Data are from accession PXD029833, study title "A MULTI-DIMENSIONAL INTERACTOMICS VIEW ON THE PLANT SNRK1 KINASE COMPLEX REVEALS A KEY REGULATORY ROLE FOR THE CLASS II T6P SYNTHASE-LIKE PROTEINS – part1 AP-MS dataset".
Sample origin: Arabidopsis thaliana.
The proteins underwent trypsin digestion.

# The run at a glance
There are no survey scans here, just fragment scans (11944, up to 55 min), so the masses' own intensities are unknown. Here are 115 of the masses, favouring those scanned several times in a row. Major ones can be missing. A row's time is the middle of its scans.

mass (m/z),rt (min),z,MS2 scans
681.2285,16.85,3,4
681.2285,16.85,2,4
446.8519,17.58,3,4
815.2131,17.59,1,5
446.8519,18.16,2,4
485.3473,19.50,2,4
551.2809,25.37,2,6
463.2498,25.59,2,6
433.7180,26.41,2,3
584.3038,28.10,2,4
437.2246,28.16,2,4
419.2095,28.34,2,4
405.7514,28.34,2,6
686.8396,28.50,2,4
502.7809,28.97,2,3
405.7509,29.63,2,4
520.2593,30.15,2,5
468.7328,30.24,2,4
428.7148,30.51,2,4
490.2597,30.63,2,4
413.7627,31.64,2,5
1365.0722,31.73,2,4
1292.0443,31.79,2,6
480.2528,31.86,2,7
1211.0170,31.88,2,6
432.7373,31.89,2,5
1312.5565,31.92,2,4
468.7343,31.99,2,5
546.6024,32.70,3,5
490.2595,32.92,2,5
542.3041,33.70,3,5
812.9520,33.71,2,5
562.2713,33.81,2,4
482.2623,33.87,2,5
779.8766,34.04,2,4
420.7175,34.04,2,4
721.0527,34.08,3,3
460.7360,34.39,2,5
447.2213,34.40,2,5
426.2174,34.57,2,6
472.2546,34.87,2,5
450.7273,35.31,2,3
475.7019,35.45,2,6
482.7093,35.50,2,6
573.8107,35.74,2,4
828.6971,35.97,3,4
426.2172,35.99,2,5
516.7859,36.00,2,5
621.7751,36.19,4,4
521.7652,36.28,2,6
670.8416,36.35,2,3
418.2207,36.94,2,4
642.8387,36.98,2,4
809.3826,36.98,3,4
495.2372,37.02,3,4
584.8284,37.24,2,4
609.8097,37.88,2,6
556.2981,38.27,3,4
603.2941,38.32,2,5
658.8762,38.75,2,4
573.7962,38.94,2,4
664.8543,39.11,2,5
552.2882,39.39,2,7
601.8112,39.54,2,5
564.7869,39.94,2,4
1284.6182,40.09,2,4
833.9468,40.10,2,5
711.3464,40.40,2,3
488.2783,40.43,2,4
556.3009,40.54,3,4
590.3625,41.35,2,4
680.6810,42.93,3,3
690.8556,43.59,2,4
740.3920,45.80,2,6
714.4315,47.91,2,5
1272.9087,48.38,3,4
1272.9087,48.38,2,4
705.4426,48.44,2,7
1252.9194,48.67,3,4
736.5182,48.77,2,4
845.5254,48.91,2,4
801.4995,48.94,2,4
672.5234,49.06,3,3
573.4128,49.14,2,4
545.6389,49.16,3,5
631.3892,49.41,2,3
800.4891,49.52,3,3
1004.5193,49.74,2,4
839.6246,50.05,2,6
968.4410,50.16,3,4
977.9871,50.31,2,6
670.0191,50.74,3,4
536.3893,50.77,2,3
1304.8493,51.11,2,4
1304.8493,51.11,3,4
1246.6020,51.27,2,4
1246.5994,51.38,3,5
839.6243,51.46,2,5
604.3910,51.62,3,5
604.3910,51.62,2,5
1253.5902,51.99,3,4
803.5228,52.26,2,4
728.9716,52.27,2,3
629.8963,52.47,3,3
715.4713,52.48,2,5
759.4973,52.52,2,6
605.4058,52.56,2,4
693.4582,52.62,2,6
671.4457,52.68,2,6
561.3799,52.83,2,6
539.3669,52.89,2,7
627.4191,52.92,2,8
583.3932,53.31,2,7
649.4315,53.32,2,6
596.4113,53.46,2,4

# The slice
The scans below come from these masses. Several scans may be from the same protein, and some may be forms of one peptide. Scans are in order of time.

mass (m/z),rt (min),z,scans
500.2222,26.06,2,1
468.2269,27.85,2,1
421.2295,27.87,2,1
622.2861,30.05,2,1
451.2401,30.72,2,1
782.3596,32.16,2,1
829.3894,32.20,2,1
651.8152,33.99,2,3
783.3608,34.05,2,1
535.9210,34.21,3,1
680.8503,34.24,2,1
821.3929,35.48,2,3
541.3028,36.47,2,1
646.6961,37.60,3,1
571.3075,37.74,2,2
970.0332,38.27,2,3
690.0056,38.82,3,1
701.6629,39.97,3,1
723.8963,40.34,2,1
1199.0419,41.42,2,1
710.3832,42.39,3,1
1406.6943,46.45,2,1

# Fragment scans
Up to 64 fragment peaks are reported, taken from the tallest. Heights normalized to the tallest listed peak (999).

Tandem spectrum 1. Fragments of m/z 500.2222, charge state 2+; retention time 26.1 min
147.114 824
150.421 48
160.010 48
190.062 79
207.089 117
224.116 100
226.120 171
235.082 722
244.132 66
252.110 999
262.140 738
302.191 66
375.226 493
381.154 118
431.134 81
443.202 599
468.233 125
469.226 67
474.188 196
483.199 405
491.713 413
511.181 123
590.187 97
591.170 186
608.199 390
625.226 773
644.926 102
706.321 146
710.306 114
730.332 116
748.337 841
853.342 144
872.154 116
Annotated peaks: 147.114 y(1) +K | 262.140 y(2) +D | 375.226 y(3) +I | 748.337 y(6) +EED | 443.202 y(7)++ +H | 252.110 b(2) +NH | 381.154 b(3) +E | 625.226 b(5) +ED | 853.342 b(7) +ID | 244.132 y(2)-H2O | 730.332 y(6)-H2O | 235.082 b(2)-NH3 | 608.199 b(5)-NH3 | 224.116 a(2) | 491.713 prec-NH3++ | 511.181 internal-HEED
Peptide matches:
* NHEEDIDK, 99%
From: Transcriptional coactivator p15 (PC4) C-terminal domain-containing protein (At5g09240, A0A178UFH2)

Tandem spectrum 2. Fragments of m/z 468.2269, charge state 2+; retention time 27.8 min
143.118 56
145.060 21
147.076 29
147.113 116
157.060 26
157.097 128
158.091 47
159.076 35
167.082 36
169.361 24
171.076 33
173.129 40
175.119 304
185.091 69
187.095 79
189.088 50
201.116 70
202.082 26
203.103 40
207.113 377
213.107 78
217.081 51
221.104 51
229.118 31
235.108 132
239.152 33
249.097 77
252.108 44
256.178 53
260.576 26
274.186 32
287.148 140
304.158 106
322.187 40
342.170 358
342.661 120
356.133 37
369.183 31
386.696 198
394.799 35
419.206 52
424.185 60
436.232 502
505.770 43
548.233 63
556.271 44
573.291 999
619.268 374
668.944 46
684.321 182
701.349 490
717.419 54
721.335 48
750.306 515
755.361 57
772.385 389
Annotated peaks: 175.119 y(1) +R | 322.187 y(2) +F | 436.232 y(3) +N | 573.291 y(4) +H | 287.148 y(4)++ | 701.349 y(5) +Q | 772.385 y(6) +A | 386.696 y(6)++ | 235.108 b(2) +YA | 158.091 y(1)-NH3 | 419.206 y(3)-NH3 | 684.321 y(5)-NH3 | 342.661 y(5)-NH3++ | 755.361 y(6)-NH3 | 207.113 a(2) | 252.108 internal-HN
Peptide matches:
* YAQHNFR, 99%
From: B12D protein (At3g29970, Q9LJ47)

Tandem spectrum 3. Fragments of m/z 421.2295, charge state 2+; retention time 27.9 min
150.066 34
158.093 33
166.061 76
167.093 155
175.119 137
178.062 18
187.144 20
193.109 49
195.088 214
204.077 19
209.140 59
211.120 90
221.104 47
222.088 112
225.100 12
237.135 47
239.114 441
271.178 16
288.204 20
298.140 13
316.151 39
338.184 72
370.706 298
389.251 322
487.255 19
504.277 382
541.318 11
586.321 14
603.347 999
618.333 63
Annotated peaks: 175.119 y(1) +R | 288.204 y(2) +L | 504.277 y(4) +SE | 603.347 y(5) +V | 239.114 b(2) +HT | 338.184 b(3) +V | 158.093 y(1)-NH3 | 271.178 y(2)-NH3 | 487.255 y(4)-NH3 | 586.321 y(5)-NH3 | 221.104 b(2)-H2O | 211.120 a(2) | 298.140 internal-VSE-H2O | 316.151 internal-VSE
Peptide matches:
* HTVSELR, 65%
* THVSELR, 30%
From: hypothetical protein (AT9943_LOCUS7874, A0A7G2E9K9), if the peptide is right

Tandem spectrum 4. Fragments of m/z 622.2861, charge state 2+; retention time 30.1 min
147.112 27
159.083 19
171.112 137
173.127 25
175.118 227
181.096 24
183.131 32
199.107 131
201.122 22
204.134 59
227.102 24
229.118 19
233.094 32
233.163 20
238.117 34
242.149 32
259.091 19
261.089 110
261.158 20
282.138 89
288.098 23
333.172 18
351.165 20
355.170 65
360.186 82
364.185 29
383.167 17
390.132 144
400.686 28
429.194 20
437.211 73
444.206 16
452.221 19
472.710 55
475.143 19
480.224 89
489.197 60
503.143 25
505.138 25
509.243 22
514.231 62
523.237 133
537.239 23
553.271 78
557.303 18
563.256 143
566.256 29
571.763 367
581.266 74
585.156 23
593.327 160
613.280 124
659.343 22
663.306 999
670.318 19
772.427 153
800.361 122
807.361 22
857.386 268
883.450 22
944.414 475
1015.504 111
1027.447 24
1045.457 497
Annotated peaks: 175.118 y(1) +R | 437.211 y(3) +FD | 566.256 y(4) +E | 663.306 y(5) +P | 800.361 y(6) +H | 400.686 y(6)++ | 857.386 y(7) +G | 429.194 y(7)++ | 944.414 y(8) +S | 472.710 y(8)++ | 1045.457 y(9) +T | 523.237 y(9)++ | 571.763 y(10)++ +P | 199.107 b(2) +TP | 444.206 b(5) +TSG | 581.266 b(6) +H | 807.361 b(8) +PE | 1027.447 y(9)-H2O | 514.231 y(9)-H2O++ | 181.096 b(2)-H2O | 563.256 b(6)-H2O | 171.112 a(2) | 553.271 a(6) | 613.280 prec-H2O++ | 227.102 internal-PE | 383.167 internal-TSGH | 489.197 internal-PEFD
Peptide matches:
* TPTSGHPEFDR, 99%
From: Chorismate synthase (CBE1, Q56YR0)

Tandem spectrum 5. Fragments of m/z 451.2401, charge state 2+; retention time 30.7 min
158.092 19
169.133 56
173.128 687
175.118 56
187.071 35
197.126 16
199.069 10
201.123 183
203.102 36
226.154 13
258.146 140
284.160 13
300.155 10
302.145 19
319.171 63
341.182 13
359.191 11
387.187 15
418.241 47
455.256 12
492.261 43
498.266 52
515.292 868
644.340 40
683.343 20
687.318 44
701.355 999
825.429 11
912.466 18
Annotated peaks: 175.118 y(1) +R | 319.171 y(3) +SG | 418.241 y(4) +V | 515.292 y(5) +P | 644.340 y(6) +E | 701.355 y(7) +G | 201.123 b(2) +SI | 258.146 b(3) +G | 387.187 b(4) +E | 158.092 y(1)-NH3 | 302.145 y(3)-NH3 | 498.266 y(5)-NH3 | 683.343 y(7)-H2O | 173.128 a(2) | 359.191 a(4) | 169.133 internal-PV-CO | 187.071 internal-GE | 197.126 internal-PV | 284.160 internal-PVS | 300.155 internal-IGE | 341.182 internal-PVSG
Peptide matches:
* SIGEPVSGR, 99%
From: Chorismate synthase (CBE1, Q56YR0)

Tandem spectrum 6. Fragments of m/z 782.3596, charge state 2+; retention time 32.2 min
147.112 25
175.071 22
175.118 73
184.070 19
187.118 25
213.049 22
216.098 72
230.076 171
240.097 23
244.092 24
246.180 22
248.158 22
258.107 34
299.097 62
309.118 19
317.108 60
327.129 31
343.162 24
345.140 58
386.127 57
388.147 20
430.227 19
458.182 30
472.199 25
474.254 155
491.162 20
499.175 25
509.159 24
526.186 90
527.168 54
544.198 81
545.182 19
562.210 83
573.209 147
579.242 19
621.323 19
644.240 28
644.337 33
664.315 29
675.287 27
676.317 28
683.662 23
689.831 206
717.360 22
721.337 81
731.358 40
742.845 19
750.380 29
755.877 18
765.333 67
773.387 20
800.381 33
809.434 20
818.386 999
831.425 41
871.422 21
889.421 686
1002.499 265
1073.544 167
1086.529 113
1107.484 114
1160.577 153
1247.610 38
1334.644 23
Annotated peaks: 147.112 y(1) +K | 246.180 y(2) +V | 664.315 y(6) | 721.337 y(7) +G | 818.386 y(8) +P | 889.421 y(9) +A | 1002.499 y(10) +I | 1073.544 y(11) +A | 1160.577 y(12) +S | 1247.610 y(13) +S | 1334.644 y(14) +S | 230.076 b(2) +ND | 317.108 b(3) +S | 562.210 b(6) +SSA | 675.287 b(7) +I | 800.381 y(8)-H2O | 871.422 y(9)-H2O | 213.049 b(2)-NH3 | 299.097 b(3)-H2O | 386.127 b(4)-H2O | 544.198 b(6)-H2O | 545.182 b(6)-NH3 | 175.071 internal-SS | 343.162 internal-PGST | 573.209 internal-PGSTDD
Peptide matches:
* NDSSSAIAPGSTDDVK, 99%
From: SIT4 phosphatase-associated family protein (At3g45190, F4J5I0)

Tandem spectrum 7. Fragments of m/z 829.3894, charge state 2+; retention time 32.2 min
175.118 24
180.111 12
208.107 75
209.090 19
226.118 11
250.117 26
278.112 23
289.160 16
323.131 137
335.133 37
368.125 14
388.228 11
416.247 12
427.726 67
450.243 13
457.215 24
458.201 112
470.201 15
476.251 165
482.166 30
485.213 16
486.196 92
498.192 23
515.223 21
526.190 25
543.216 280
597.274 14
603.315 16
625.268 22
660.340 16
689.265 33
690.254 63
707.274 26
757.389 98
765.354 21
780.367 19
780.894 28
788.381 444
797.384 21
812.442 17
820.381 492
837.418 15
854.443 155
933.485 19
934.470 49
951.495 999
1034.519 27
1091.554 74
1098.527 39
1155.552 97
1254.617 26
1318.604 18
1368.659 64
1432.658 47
Annotated peaks: 175.118 y(1) +R | 289.160 y(2) +N | 388.228 y(3) +V | 603.315 y(5) +SQ | 660.340 y(6) +G | 757.389 y(7) +P | 854.443 y(8) +P | 427.726 y(8)++ | 951.495 y(9) +P | 476.251 y(9)++ | 1098.527 y(10) +M(+15.99) | 1155.552 y(11) +G | 1318.604 y(12) +Y | 1432.658 y(13) +N | 765.354 y(14)++ +P | 226.118 b(2) +QP | 707.274 b(6) | 837.418 y(8)-NH3 | 933.485 y(9)-H2O | 934.470 y(9)-NH3 | 1091.554 y(11)-CH4SO | 1254.617 y(12)-CH4SO | 1368.659 y(13)-CH4SO | 208.107 b(2)-H2O | 209.090 b(2)-NH3 | 323.131 b(3)-NH3 | 485.213 b(4)-H2O | 486.196 b(4)-NH3 | 543.216 b(5)-NH3 | 689.265 b(6)-H2O | 690.254 b(6)-NH3 | 797.384 prec-CH4SO++ | 820.381 prec-H2O++ | 250.117 internal-NY-CO | 278.112 internal-NY | 335.133 internal-NYG | 368.125 internal-YGM(+15.99) | 482.166 internal-NYGM(+15.99)
Peptide matches:
* QPNYGM(+15.99)PPPGSQVNR, 99%
From: Chorismate synthase (CBE1, Q56YR0)

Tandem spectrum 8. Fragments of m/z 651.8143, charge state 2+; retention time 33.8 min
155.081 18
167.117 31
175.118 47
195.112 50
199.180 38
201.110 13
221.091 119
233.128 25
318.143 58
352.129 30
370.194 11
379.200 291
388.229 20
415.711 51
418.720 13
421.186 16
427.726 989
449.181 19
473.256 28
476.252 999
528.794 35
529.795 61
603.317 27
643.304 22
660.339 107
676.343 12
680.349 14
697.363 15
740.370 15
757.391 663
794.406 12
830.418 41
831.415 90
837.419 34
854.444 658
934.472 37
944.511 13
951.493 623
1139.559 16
Relative to scan 7, this peptide measures about 355.15 Da lighter. Shared peaks include that scan's y(3), y(5), y(6), y(7), y(8), y(8)++, y(9) and y(9)++. Moved by the same mass: scan 7's b(6) to 352.129 (b(3) here).
Annotated peaks: 175.118 y(1) +R | 388.229 y(3) +VN | 603.317 y(5) +SQ | 660.339 y(6) +G | 757.391 y(7) +P | 379.200 y(7)++ | 854.444 y(8) +P | 427.726 y(8)++ | 951.493 y(9) +P | 476.252 y(9)++ | 1139.559 y(11) +GM | 221.091 b(2) +YG | 352.129 b(3) +M | 449.181 b(4) +P | 740.370 y(7)-NH3 | 370.194 y(7)-H2O++ | 837.419 y(8)-NH3 | 418.720 y(8)-H2O++ | 934.472 y(9)-NH3 | 421.186 a(4) | 643.304 prec-NH3++ | 155.081 internal-PG | 167.117 internal-PP-CO | 195.112 internal-PP
Peptide matches:
* YGMPPPGSQVNR, 99%
From: Chorismate synthase (CBE1, Q56YR0)

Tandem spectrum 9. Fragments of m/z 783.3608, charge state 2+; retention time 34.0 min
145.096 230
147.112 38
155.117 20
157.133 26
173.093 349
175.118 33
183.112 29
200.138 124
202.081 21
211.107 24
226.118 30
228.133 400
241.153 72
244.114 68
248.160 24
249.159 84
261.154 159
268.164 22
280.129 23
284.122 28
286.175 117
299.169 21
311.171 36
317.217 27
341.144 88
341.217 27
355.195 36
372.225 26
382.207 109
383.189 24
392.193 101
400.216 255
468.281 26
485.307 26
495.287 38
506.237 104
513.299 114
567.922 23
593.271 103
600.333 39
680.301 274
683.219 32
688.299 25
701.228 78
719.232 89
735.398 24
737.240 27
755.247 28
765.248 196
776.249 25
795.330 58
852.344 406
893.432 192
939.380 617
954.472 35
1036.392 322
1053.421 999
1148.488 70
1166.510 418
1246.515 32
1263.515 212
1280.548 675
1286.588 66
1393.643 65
Annotated peaks: 147.112 y(1) +K | 261.154 y(2) +N | 392.193 y(3) +M | 506.237 y(4) +N | 593.271 y(5) +S | 680.301 y(6) +S | 795.330 y(7) +D | 852.344 y(8) +G | 939.380 y(9) +S | 1053.421 y(10) +N | 1166.510 y(11) +L | 1280.548 y(12) +N | 1393.643 y(13) +I | 173.093 b(2) +TA | 286.175 b(3) +I | 400.216 b(4) +N | 513.299 b(5) +L | 1036.392 y(10)-NH3 | 1148.488 y(11)-H2O | 1263.515 y(12)-NH3 | 268.164 b(3)-H2O | 382.207 b(4)-H2O | 383.189 b(4)-NH3 | 495.287 b(5)-H2O | 145.096 a(2) | 372.225 a(4) | 485.307 a(5) | 200.138 internal-IN-CO | 202.081 internal-NS | 228.133 internal-IN | 299.169 internal-AIN | 341.217 internal-INL
Peptide matches:
* TAINLNSGDSSNMNK, 99%
From: Chorismate synthase (CBE1, Q56YR0)

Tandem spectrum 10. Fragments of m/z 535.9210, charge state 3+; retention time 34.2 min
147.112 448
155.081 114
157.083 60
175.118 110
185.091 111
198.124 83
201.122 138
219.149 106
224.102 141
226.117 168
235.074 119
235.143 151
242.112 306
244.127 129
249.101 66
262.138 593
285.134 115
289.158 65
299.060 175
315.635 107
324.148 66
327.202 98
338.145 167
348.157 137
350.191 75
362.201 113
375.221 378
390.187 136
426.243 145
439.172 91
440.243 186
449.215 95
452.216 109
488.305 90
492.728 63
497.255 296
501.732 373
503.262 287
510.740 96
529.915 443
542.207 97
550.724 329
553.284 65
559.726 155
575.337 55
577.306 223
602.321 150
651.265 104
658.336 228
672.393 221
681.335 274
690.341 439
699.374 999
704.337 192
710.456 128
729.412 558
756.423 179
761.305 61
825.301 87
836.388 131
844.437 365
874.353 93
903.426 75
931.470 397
Annotated peaks: 147.112 y(1) +K | 262.138 y(2) +D | 375.221 y(3) +L | 488.305 y(4) +I | 575.337 y(5) +S | 672.393 y(6) +P | 729.412 y(7) +G | 844.437 y(8) +D | 931.470 y(9) +S | 338.145 b(5)++ | 439.172 b(7)++ +SD | 559.726 b(10)++ +GPS | 244.127 y(2)-H2O | 690.341 y(13)-H3PO4++ | 198.124 b(2)-H3PO4 | 440.243 b(4)-H3PO4 | 577.306 b(5)-H3PO4 | 289.158 b(5)-H3PO4++ | 390.187 b(7)-H3PO4++ | 836.388 b(8)-H3PO4 | 510.740 b(10)-H3PO4++ | 550.724 b(10)-H2O++ | 681.335 b(13)-H3PO4++ | 503.262 prec-H3PO4+++ | 529.915 prec-H2O+++ | 155.081 internal-GP | 185.091 internal-PS | 201.122 internal-SI | 224.102 internal-GPS-H2O | 242.112 internal-GPS
Peptide matches:
* KS(+79.97)LEHSDGPSILDK, 98%
From: Chorismate synthase (CBE1, Q56YR0)

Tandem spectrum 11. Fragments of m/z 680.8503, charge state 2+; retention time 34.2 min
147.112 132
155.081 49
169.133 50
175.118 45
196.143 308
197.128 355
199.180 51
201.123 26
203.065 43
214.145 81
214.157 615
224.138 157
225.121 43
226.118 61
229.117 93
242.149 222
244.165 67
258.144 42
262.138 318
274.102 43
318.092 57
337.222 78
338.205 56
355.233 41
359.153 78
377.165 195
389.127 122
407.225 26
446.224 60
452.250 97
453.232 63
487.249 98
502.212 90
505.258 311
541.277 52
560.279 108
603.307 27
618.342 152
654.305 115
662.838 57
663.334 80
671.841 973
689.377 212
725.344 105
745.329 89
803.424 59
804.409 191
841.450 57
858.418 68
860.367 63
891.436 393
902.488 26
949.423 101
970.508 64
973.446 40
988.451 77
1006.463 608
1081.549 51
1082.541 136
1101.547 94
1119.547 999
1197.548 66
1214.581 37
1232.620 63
Annotated peaks: 147.112 y(1) +K | 262.138 y(2) +D | 377.165 y(3) +D | 505.258 y(4) +K | 618.342 y(5) +I | 689.377 y(6) +A | 804.409 y(7) +D | 891.436 y(8) +S | 446.224 y(8)++ | 1006.463 y(9) +D | 1119.547 y(10) +L | 560.279 y(10)++ | 1232.620 y(11) +I | 242.149 b(2) +QI | 355.233 b(3) +L | 1214.581 b(11) | 359.153 y(3)-H2O | 487.249 y(4)-H2O | 988.451 y(9)-H2O | 1101.547 y(10)-H2O | 224.138 b(2)-H2O | 225.121 b(2)-NH3 | 337.222 b(3)-H2O | 338.205 b(3)-NH3 | 452.250 b(4)-H2O | 453.232 b(4)-NH3 | 654.305 b(6)-H2O | 725.344 b(7)-H2O | 1081.549 b(10)-H2O | 1082.541 b(10)-NH3 | 541.277 b(10)-H2O++ | 1197.548 b(11)-NH3 | 214.157 a(2) | 671.841 prec-H2O++ | 201.123 internal-LD-CO | 203.065 internal-DS | 229.117 internal-LD | 274.102 internal-SDA | 318.092 internal-DSD | 389.127 internal-DSDA
Peptide matches:
* QILDSDAIKDDK, 99%
From: Protein PAT1 homolog (PAT1, Q0WPK4)

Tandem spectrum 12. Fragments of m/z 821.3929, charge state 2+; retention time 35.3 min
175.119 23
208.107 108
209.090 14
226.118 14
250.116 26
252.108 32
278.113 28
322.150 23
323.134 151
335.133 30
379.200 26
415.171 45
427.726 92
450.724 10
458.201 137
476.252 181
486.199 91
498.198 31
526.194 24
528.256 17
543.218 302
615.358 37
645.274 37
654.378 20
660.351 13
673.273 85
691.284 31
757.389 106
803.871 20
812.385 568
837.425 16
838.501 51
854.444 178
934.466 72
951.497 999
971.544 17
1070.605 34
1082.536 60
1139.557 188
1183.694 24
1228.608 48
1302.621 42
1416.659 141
Against scan 7, this peptide measures about 15.99 Da lighter. Shared peaks include scan 7's b(2), y(1), y(7), y(8), y(8)++, y(9) and y(9)++. Shifted by that mass: scan 7's b(6) to 691.284, y(10) to 1082.536, y(11) to 1139.557, y(12) to 1302.621, y(13) to 1416.659.
Annotated peaks: 175.119 y(1) +R | 757.389 y(7) | 379.200 y(7)++ | 854.444 y(8) +P | 427.726 y(8)++ | 951.497 y(9) +P | 476.252 y(9)++ | 1082.536 y(10) +M | 1139.557 y(11) +G | 1302.621 y(12) +Y | 1416.659 y(13) +N | 226.118 b(2) +QP | 691.284 b(6) | 837.425 y(8)-NH3 | 934.466 y(9)-NH3 | 208.107 b(2)-H2O | 209.090 b(2)-NH3 | 322.150 b(3)-H2O | 323.134 b(3)-NH3 | 486.199 b(4)-NH3 | 543.218 b(5)-NH3 | 673.273 b(6)-H2O | 812.385 prec-H2O++ | 250.116 internal-NY-CO | 278.113 internal-NY | 335.133 internal-NYG
Peptide matches:
* QPNYGMPPPGSQVNR, 99%
From: Chorismate synthase (CBE1, Q56YR0)

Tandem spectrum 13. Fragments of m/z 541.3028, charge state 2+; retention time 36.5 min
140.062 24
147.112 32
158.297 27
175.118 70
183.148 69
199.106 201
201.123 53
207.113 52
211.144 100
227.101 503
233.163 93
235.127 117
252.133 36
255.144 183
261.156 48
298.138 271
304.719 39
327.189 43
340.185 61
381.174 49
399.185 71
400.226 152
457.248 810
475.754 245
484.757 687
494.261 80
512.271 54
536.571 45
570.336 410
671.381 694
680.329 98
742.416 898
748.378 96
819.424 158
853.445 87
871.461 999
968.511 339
Annotated peaks: 175.118 y(1) +R | 400.226 y(4) +GAP | 457.248 y(5) +G | 570.336 y(6) +L | 671.381 y(7) +T | 742.416 y(8) +A | 871.461 y(9) +E | 968.511 y(10) +P | 484.757 y(10)++ | 211.144 b(2) +LP | 340.185 b(3) +E | 512.271 b(5) +AT | 255.144 y(2)-NH3 | 327.189 y(7)-H2O++ | 853.445 y(9)-H2O | 475.754 y(10)-H2O++ | 494.261 b(5)-H2O | 183.148 a(2) | 199.106 internal-PE-CO | 227.101 internal-PE | 298.138 internal-PEA | 399.185 internal-PEAT
Peptide matches:
* LPEATLGGAPR, 50%
* LPEATIGGAPR, 50%
From: At2g46230/T3F17.12 (At2g46230, O82346)

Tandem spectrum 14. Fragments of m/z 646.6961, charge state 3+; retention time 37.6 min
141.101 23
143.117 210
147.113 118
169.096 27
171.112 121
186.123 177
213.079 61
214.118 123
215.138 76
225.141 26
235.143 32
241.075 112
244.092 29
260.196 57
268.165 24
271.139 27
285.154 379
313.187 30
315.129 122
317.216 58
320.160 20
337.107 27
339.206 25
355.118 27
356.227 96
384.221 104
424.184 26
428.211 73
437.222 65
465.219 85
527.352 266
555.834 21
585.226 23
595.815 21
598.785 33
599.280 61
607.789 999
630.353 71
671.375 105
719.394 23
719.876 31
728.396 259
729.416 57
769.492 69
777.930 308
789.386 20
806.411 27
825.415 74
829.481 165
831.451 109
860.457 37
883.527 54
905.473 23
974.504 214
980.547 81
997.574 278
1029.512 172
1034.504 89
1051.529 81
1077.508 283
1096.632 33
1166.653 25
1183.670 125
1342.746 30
Annotated peaks: 147.113 y(1) +K | 260.196 y(2) +I | 317.216 y(3) +G | 527.352 y(5) +PL | 769.492 y(8) +GGK | 883.527 y(9) +N | 997.574 y(10) +N | 1096.632 y(11) +V | 1183.670 y(12) +S | 671.375 y(14)++ +GT | 728.396 y(15)++ +N | 777.930 y(16)++ +V | 171.112 b(2) +GI | 285.154 b(3) +N | 384.221 b(4) +V | 980.547 y(10)-NH3 | 1166.653 y(12)-NH3 | 719.394 y(15)-H2O++ | 719.876 y(15)-NH3++ | 825.415 b(9)-NH3 | 143.117 a(2) | 356.227 a(4) | 186.123 internal-GK | 214.118 internal-NV | 268.165 internal-PLG | 271.139 internal-VNG | 313.187 internal-NVV
Peptide matches:
* GINVVNGTSVNNGGKPLGIK, 99%
From: Chorismate synthase (CBE1, Q56YR0)

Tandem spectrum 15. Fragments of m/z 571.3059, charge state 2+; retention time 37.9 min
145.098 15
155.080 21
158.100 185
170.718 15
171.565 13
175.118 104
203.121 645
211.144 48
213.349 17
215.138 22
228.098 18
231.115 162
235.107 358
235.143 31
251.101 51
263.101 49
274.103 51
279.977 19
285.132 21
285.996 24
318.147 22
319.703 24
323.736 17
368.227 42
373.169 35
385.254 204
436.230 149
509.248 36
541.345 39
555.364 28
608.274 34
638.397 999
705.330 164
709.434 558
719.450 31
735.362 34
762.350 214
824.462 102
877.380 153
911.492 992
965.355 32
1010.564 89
Annotated peaks: 175.118 y(1) +R | 385.254 y(3) +PL | 541.345 y(5) +GV | 638.397 y(6) +P | 319.703 y(6)++ | 709.434 y(7) +A | 824.462 y(8) +D | 911.492 y(9) +S | 1010.564 y(10) +V | 231.115 b(2) +MV | 318.147 b(3) +S | 368.227 y(3)-NH3 | 203.121 a(2) | 155.080 internal-PG | 211.144 internal-PL | 274.103 internal-SDA | 373.169 internal-VSDA
Peptide matches:
* MVSDAPGVPLR, 99%
From: Chorismate synthase (CBE1, Q56YR0)

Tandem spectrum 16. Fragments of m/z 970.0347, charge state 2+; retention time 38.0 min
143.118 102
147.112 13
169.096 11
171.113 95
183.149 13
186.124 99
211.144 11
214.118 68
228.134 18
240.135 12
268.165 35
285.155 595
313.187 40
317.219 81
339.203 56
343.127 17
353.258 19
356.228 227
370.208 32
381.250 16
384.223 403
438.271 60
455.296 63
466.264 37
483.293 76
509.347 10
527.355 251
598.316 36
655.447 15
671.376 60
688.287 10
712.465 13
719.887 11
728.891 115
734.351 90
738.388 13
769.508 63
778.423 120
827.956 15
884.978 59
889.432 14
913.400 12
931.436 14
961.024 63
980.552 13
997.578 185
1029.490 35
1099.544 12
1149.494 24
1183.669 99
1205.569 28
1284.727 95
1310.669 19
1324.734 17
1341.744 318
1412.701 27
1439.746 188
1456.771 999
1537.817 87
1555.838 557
Relative to scan 14, this peptide measures about 0.99 Da heavier. Recurring here: scan 14's b(3), b(4), y(1), y(3), y(5), y(10), y(12) and y(14)++. Moved by the same mass, divided by the ion's charge: that scan's y(15)++ to 728.891, y(16)++ to 778.423.
Annotated peaks: 147.112 y(1) +K | 317.219 y(3) +GI | 527.355 y(5) +PL | 655.447 y(6) +K | 712.465 y(7) +G | 997.578 y(10) +NNG | 1183.669 y(12) +SV | 1284.727 y(13) +T | 1341.744 y(14) +G | 671.376 y(14)++ | 1456.771 y(15) +N(+0.98) | 728.891 y(15)++ | 1555.838 y(16) +V | 778.423 y(16)++ | 827.956 y(17)++ +V | 884.978 y(18)++ +N | 171.113 b(2) +GI | 285.155 b(3) +N | 384.223 b(4) +V | 483.293 b(5) +V | 598.316 b(6) +N(+0.98) | 1412.701 b(15) | 980.552 y(10)-NH3 | 1439.746 y(15)-NH3 | 719.887 y(15)-H2O++ | 1537.817 y(16)-H2O | 466.264 b(5)-NH3 | 143.118 a(2) | 356.228 a(4) | 455.296 a(5) | 961.024 prec-H2O++ | 183.149 internal-PL-CO | 186.124 internal-GK | 211.144 internal-PL | 214.118 internal-NV | 228.134 internal-IN | 268.165 internal-PLG | 313.187 internal-NVV | 381.250 internal-PLGI
Peptide matches:
* GINVVN(+0.98)GTSVNNGGKPLGIK, 99%
From: Chorismate synthase (CBE1, Q56YR0)

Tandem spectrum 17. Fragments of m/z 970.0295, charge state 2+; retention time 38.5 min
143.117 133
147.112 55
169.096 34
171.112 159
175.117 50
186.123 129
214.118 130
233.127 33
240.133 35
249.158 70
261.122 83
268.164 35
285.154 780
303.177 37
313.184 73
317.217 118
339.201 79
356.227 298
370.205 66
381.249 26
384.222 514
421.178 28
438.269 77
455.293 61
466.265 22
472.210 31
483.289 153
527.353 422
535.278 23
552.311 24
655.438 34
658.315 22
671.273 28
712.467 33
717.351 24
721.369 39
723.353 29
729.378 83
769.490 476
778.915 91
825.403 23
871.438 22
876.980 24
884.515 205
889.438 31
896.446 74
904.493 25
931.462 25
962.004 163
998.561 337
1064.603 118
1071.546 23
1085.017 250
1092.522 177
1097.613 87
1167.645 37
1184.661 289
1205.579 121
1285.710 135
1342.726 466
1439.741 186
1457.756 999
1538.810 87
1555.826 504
The same precursor as scan 16. A modification may sit on another residue here, which would move the fragments between the two sites. Shared peaks include scan 16's b(4), b(5), y(1), y(3), y(5), y(6), y(7) and y(16).
Annotated peaks: 147.112 y(1) +K | 317.217 y(3) +GI | 527.353 y(5) +PL | 655.438 y(6) +K | 712.467 y(7) +G | 769.490 y(8) +G | 884.515 y(9) +N(+0.98) | 998.561 y(10) +N | 1097.613 y(11) +V | 1184.661 y(12) +S | 1285.710 y(13) +T | 1342.726 y(14) +G | 1555.826 y(16) +VN | 171.112 b(2) +GI | 285.154 b(3) +N | 384.222 b(4) +V | 483.289 b(5) +V | 1439.741 y(15)-NH3 | 1538.810 y(16)-NH3 | 466.265 b(5)-NH3 | 825.403 b(9)-NH3 | 143.117 a(2) | 356.227 a(4) | 455.293 a(5) | 186.123 internal-GK | 214.118 internal-NV | 268.164 internal-PLG | 313.184 internal-NVV | 370.205 internal-VVNG | 381.249 internal-PLGI
Peptide matches:
* GINVVNGTSVNN(+0.98)GGKPLGIK, 99%
From: Chorismate synthase (CBE1, Q56YR0)

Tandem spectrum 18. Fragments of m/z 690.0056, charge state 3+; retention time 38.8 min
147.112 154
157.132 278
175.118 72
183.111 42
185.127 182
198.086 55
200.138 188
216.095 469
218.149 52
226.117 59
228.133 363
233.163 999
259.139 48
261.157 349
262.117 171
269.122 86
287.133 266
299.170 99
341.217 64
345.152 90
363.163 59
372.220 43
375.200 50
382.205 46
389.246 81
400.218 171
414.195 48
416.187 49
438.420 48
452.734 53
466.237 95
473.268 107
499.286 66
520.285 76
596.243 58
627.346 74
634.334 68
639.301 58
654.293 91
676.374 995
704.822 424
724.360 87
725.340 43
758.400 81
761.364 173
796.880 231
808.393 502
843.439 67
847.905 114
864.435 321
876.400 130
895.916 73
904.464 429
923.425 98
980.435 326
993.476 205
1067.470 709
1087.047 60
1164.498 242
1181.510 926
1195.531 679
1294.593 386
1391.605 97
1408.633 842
Annotated peaks: 147.112 y(1) +K | 389.246 y(3) +NK | 520.285 y(4) +M | 634.334 y(5) +N | 808.393 y(7) +SS | 923.425 y(8) +D | 980.435 y(9) +G | 1067.470 y(10) +S | 1181.510 y(11) +N | 1294.593 y(12) +L | 1408.633 y(13) +N | 704.822 y(13)++ | 761.364 y(14)++ +I | 796.880 y(15)++ +A | 261.157 b(2) +IF | 375.200 b(3) +N | 372.220 y(3)-NH3 | 1391.605 y(13)-NH3 | 895.916 y(17)-NH3++ | 233.163 a(2) | 157.132 internal-AI-CO | 185.127 internal-AI | 198.086 internal-NT-H2O | 200.138 internal-IN-CO | 216.095 internal-NT | 228.133 internal-IN | 262.117 internal-FN | 269.122 internal-NTA-H2O | 287.133 internal-NTA | 299.170 internal-AIN | 341.217 internal-INL | 345.152 internal-FNT-H2O | 363.163 internal-FNT | 400.218 internal-NTAI
Peptide matches:
* IFNTAINLNSGDSSNMNKK, 99%
From: Chorismate synthase (CBE1, Q56YR0)

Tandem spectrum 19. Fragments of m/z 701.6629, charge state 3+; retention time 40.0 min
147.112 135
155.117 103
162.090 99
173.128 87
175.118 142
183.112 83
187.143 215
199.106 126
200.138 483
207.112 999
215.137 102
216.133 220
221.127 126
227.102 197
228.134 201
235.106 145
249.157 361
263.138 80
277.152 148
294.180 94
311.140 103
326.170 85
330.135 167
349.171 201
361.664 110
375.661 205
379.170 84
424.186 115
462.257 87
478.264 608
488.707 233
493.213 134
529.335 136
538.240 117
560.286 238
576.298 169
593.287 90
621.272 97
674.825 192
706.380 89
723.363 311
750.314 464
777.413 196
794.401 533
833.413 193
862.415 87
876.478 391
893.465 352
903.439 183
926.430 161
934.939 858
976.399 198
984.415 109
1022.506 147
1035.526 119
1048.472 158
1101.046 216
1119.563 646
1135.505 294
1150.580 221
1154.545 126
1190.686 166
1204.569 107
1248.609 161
Annotated peaks: 147.112 y(1) +K | 349.171 y(3) +SD | 462.257 y(4) +I | 576.298 y(5) +N | 723.363 y(6) +F | 794.401 y(7) +A | 893.465 y(8) +V | 1022.506 y(9) +E | 1119.563 y(10) +P | 560.286 y(10)++ | 1248.609 y(11) +E | 934.939 y(17)++ | 235.106 b(2) +SF | 984.415 b(9) | 926.430 y(17)-NH3++ | 207.112 a(2) | 326.170 internal-PEV | 379.170 internal-PGSH | 493.213 internal-PGSHN | 621.272 internal-PGSHNQ
Peptide matches:
* SFPGSHNQEPEVAFNISDK, 99%
From: Chorismate synthase (CBE1, Q56YR0)

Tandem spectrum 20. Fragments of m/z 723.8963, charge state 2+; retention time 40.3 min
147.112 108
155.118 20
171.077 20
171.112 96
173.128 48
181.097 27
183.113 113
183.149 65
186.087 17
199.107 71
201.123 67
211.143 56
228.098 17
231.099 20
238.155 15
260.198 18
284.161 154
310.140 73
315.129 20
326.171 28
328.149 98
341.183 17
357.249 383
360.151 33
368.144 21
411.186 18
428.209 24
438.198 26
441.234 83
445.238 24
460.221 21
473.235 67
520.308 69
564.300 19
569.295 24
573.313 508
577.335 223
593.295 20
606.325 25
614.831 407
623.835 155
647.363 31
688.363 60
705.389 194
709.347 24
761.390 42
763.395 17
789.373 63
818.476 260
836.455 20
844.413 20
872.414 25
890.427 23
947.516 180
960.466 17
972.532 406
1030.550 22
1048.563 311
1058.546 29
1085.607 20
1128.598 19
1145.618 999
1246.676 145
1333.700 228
Annotated peaks: 147.112 y(1) +K | 260.198 y(2) +I | 357.249 y(3) +P | 520.308 y(4) +Y | 577.335 y(5) +G | 705.389 y(6) +Q | 818.476 y(7) +I | 947.516 y(8) +E | 1048.563 y(9) +T | 1145.618 y(10) +P | 573.313 y(10)++ | 1246.676 y(11) +T | 623.835 y(11)++ | 1333.700 y(12) +S | 201.123 b(2) +IS | 688.363 y(6)-NH3 | 1030.550 y(9)-H2O | 1128.598 y(10)-NH3 | 564.300 y(10)-H2O++ | 614.831 y(11)-H2O++ | 183.113 b(2)-H2O | 284.161 b(3)-H2O | 173.128 a(2) | 171.112 internal-TP-CO | 181.097 internal-TP-H2O | 183.149 internal-PI-CO | 186.087 internal-QG | 199.107 internal-TP | 211.143 internal-PI | 231.099 internal-TE | 310.140 internal-PTE-H2O | 328.149 internal-PTE | 441.234 internal-PTEI | 569.295 internal-PTEIQ
Peptide matches:
* ISTPTEIQGYPIK, 99%
From: Chorismate synthase (CBE1, Q56YR0)

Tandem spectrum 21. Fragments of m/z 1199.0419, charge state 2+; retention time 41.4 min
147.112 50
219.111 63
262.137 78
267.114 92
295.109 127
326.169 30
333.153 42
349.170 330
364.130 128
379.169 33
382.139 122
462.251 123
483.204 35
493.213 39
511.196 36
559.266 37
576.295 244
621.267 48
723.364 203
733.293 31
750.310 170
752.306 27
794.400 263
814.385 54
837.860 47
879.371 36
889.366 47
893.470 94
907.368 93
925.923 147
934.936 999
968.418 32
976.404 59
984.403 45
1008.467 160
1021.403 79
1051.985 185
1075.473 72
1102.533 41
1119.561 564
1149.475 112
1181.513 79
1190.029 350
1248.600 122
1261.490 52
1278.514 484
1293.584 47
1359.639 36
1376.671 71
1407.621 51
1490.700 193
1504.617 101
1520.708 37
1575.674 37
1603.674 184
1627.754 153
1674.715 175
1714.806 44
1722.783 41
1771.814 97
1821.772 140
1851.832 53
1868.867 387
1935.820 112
Against scan 19, the neutral mass is about 294.10 Da heavier. Shared peaks include that scan's y(4), y(5), y(6), y(7), y(8), y(10), y(11) and y(17)++. Shifted by that mass: that scan's b(9) to 1278.514 (b(11) here).
Annotated peaks: 147.112 y(1) +K | 262.137 y(2) +D | 349.170 y(3) +S | 462.251 y(4) +I | 576.295 y(5) +N | 723.364 y(6) +F | 794.400 y(7) +A | 893.470 y(8) +V | 1119.561 y(10) +PE | 1248.600 y(11) +E | 1376.671 y(12) +Q | 1490.700 y(13) +N | 1627.754 y(14) +H | 814.385 y(14)++ | 1714.806 y(15) +S | 1771.814 y(16) +G | 1868.867 y(17) +P | 934.936 y(17)++ | 1008.467 y(18)++ +F | 1051.985 y(19)++ +S | 295.109 b(2) +YM | 382.139 b(3) +S | 907.368 b(8) | 1021.403 b(9) +N | 1149.475 b(10) +Q | 1278.514 b(11) +E | 1504.617 b(13) +PE | 1603.674 b(14) +V | 1674.715 b(15) +A | 837.860 b(15)++ | 1821.772 b(16) +F | 1935.820 b(17) +N | 968.418 b(17)++ | 559.266 y(5)-NH3 | 1102.533 y(10)-NH3 | 1359.639 y(12)-NH3 | 1851.832 y(17)-NH3 | 925.923 y(17)-H2O++ | 364.130 b(3)-H2O | 511.196 b(4)-H2O | 752.306 b(7)-H2O | 889.366 b(8)-H2O | 1261.490 b(11)-NH3 | 267.114 a(2) | 879.371 a(8) | 1575.674 a(14) | 1190.029 prec-H2O++ | 219.111 internal-AF | 326.169 internal-PEV | 333.153 internal-AFN | 379.169 internal-PGSH | 493.213 internal-PGSHN | 621.267 internal-PGSHNQ
Peptide matches:
* YMSFPGSHNQEPEVAFNISDK, 99%
From: Chorismate synthase (CBE1, Q56YR0)

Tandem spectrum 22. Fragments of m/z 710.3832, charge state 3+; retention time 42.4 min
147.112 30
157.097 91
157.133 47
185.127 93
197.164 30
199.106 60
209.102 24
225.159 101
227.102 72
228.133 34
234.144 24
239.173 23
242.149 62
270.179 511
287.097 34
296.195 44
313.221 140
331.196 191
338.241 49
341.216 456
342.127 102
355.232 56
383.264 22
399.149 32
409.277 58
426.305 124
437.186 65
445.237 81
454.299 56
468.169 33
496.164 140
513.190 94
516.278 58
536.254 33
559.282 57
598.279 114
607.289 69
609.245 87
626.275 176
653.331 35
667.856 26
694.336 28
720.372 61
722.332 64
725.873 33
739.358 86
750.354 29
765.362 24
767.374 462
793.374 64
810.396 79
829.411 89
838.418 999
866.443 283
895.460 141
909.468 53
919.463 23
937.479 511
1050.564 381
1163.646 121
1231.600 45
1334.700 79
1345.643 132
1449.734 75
Annotated peaks: 147.112 y(1) +K | 234.144 y(2) +S | 331.196 y(3) +P | 445.237 y(4) +N | 516.278 y(5) +A | 653.331 y(6) +H | 767.374 y(8) +GG | 866.443 y(9) +V | 937.479 y(10) +A | 1050.564 y(11) +L | 1163.646 y(12) +L | 1334.700 y(14) +GN | 667.856 y(14)++ | 1449.734 y(15) +D | 838.418 y(17)++ +PE | 157.097 b(2) +GV | 270.179 b(3) +L | 341.216 b(4) +A | 454.299 b(5) +L | 750.354 y(8)-NH3 | 919.463 y(10)-H2O | 829.411 y(17)-H2O++ | 313.221 a(4) | 426.305 a(5) | 157.133 internal-LA-CO | 185.127 internal-LA | 199.106 internal-PE-CO | 209.102 internal-HA | 227.102 internal-PE | 228.133 internal-NL | 287.097 internal-DGN | 342.127 internal-PED | 399.149 internal-PEDG | 513.190 internal-PEDGN | 626.275 internal-PEDGNL
Peptide matches:
* GVLALPEDGNLLAVGGHANPSK, 99%
From: Chorismate synthase (CBE1, Q56YR0)

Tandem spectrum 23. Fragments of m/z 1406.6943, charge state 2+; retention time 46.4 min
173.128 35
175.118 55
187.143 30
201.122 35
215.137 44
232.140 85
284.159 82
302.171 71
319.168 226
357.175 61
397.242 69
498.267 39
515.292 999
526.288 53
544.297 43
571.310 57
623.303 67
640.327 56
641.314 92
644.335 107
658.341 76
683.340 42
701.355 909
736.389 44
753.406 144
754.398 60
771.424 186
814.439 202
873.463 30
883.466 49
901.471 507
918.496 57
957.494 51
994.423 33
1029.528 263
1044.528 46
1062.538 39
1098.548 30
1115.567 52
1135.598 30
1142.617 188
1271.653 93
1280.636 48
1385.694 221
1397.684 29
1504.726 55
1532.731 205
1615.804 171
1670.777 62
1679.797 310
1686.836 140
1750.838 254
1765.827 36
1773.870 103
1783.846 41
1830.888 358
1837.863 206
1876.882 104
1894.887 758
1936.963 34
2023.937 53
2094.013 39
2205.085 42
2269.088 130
Against scan 5, this peptide measures about 1910.91 Da heavier. The peaks in common include scan 5's b(2), y(1), y(3), y(5), y(6) and y(7).
Annotated peaks: 175.118 y(1) +R | 232.140 y(2) +G | 319.168 y(3) +S | 515.292 y(5) +PV | 644.335 y(6) +E | 701.355 y(7) +G | 814.439 y(8) +I | 901.471 y(9) +S | 1029.528 y(10) +Q | 1142.617 y(11) +L | 1271.653 y(12) +E | 1385.694 y(13) +N | 1532.731 y(14) +M(+15.99) | 1679.797 y(15) +F | 1750.838 y(16) +A | 1837.863 y(17) +S | 1894.887 y(18) +G | 2269.088 y(21) +NLF | 201.122 b(2) +SL | 302.171 b(3) +T | 544.297 b(5) +LE | 658.341 b(6) +N | 771.424 b(7) +L | 918.496 b(8) +F | 1062.538 b(10) +GS | 1280.636 b(12) +AF | 1670.777 b(15) +M(+15.99)NE | 1783.846 b(16) +L | 498.267 y(5)-NH3 | 683.340 y(7)-H2O | 883.466 y(9)-H2O | 1615.804 y(15)-CH4SO | 1686.836 y(16)-CH4SO | 1773.870 y(17)-CH4SO | 1830.888 y(18)-CH4SO | 1876.882 y(18)-H2O | 2023.937 y(19)-H2O | 2205.085 y(21)-CH4SO | 284.159 b(3)-H2O | 397.242 b(4)-H2O | 526.288 b(5)-H2O | 640.327 b(6)-H2O | 641.314 b(6)-NH3 | 753.406 b(7)-H2O | 754.398 b(7)-NH3 | 957.494 b(9)-H2O | 1044.528 b(10)-H2O | 1115.567 b(11)-H2O | 1765.827 b(16)-H2O | 2094.013 b(19)-H2O | 173.128 a(2) | 1397.684 prec-H2O++ | 187.143 internal-LT-CO | 215.137 internal-LT | 357.175 internal-LEN
Peptide matches:
* SLTLENLFGSAFM(+15.99)NELQSIGEPVSGR, 99%
From: Chorismate synthase (CBE1, Q56YR0)

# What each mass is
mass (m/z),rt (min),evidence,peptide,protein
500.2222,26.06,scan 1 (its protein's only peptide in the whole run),NHEEDIDK,Transcriptional coactivator p15 (PC4) C-terminal domain-containing protein (A0A178UFH2) (rests on one peptide)
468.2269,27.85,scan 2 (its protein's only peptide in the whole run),YAQHNFR,B12D protein (Q9LJ47) (rests on one peptide)
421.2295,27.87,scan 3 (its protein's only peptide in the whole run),HTVSELR (uncertain),"hypothetical protein (A0A7G2E9K9), if the peptide is right (rests on one peptide)"
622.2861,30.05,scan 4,TPTSGHPEFDR,CBE1
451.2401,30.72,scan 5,SIGEPVSGR,CBE1
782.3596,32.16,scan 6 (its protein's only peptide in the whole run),NDSSSAIAPGSTDDVK,SIT4 phosphatase-associated family protein (F4J5I0) (rests on one peptide)
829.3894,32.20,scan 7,QPNYGM(+15.99)PPPGSQVNR,CBE1
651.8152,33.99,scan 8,YGMPPPGSQVNR,CBE1
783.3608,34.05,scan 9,TAINLNSGDSSNMNK,CBE1
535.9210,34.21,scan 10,KS(+79.97)LEHSDGPSILDK,CBE1
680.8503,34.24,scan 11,QILDSDAIKDDK,PAT1
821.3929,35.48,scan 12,QPNYGMPPPGSQVNR,CBE1
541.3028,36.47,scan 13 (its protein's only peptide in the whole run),LPEATLGGAPR (I or L uncertain),At2g46230/T3F17.12 (O82346) (rests on one peptide)
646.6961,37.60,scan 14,GINVVNGTSVNNGGKPLGIK,CBE1
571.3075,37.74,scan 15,MVSDAPGVPLR,CBE1
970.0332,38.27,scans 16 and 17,GINVVNGTSVNN(+0.98)GGKPLGIK,CBE1
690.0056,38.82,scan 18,IFNTAINLNSGDSSNMNKK,CBE1
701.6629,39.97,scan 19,SFPGSHNQEPEVAFNISDK,CBE1
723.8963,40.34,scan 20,ISTPTEIQGYPIK,CBE1
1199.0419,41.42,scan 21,YMSFPGSHNQEPEVAFNISDK,CBE1
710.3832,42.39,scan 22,GVLALPEDGNLLAVGGHANPSK,CBE1
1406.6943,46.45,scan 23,SLTLENLFGSAFM(+15.99)NELQSIGEPVSGR,CBE1

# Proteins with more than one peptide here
- Scans 4, 5, 7, 8, 9, 10, 12, 14, 15, 16, 17, 18, 19, 20, 21, 22 and 23: 14 peptides of Chorismate synthase (CBE1, Q56YR0). These scans cover residues 338-357, 407-419, 431-463, 664-689, 691-701, 723-765, 858-868 and 928-942 of its 991 residues.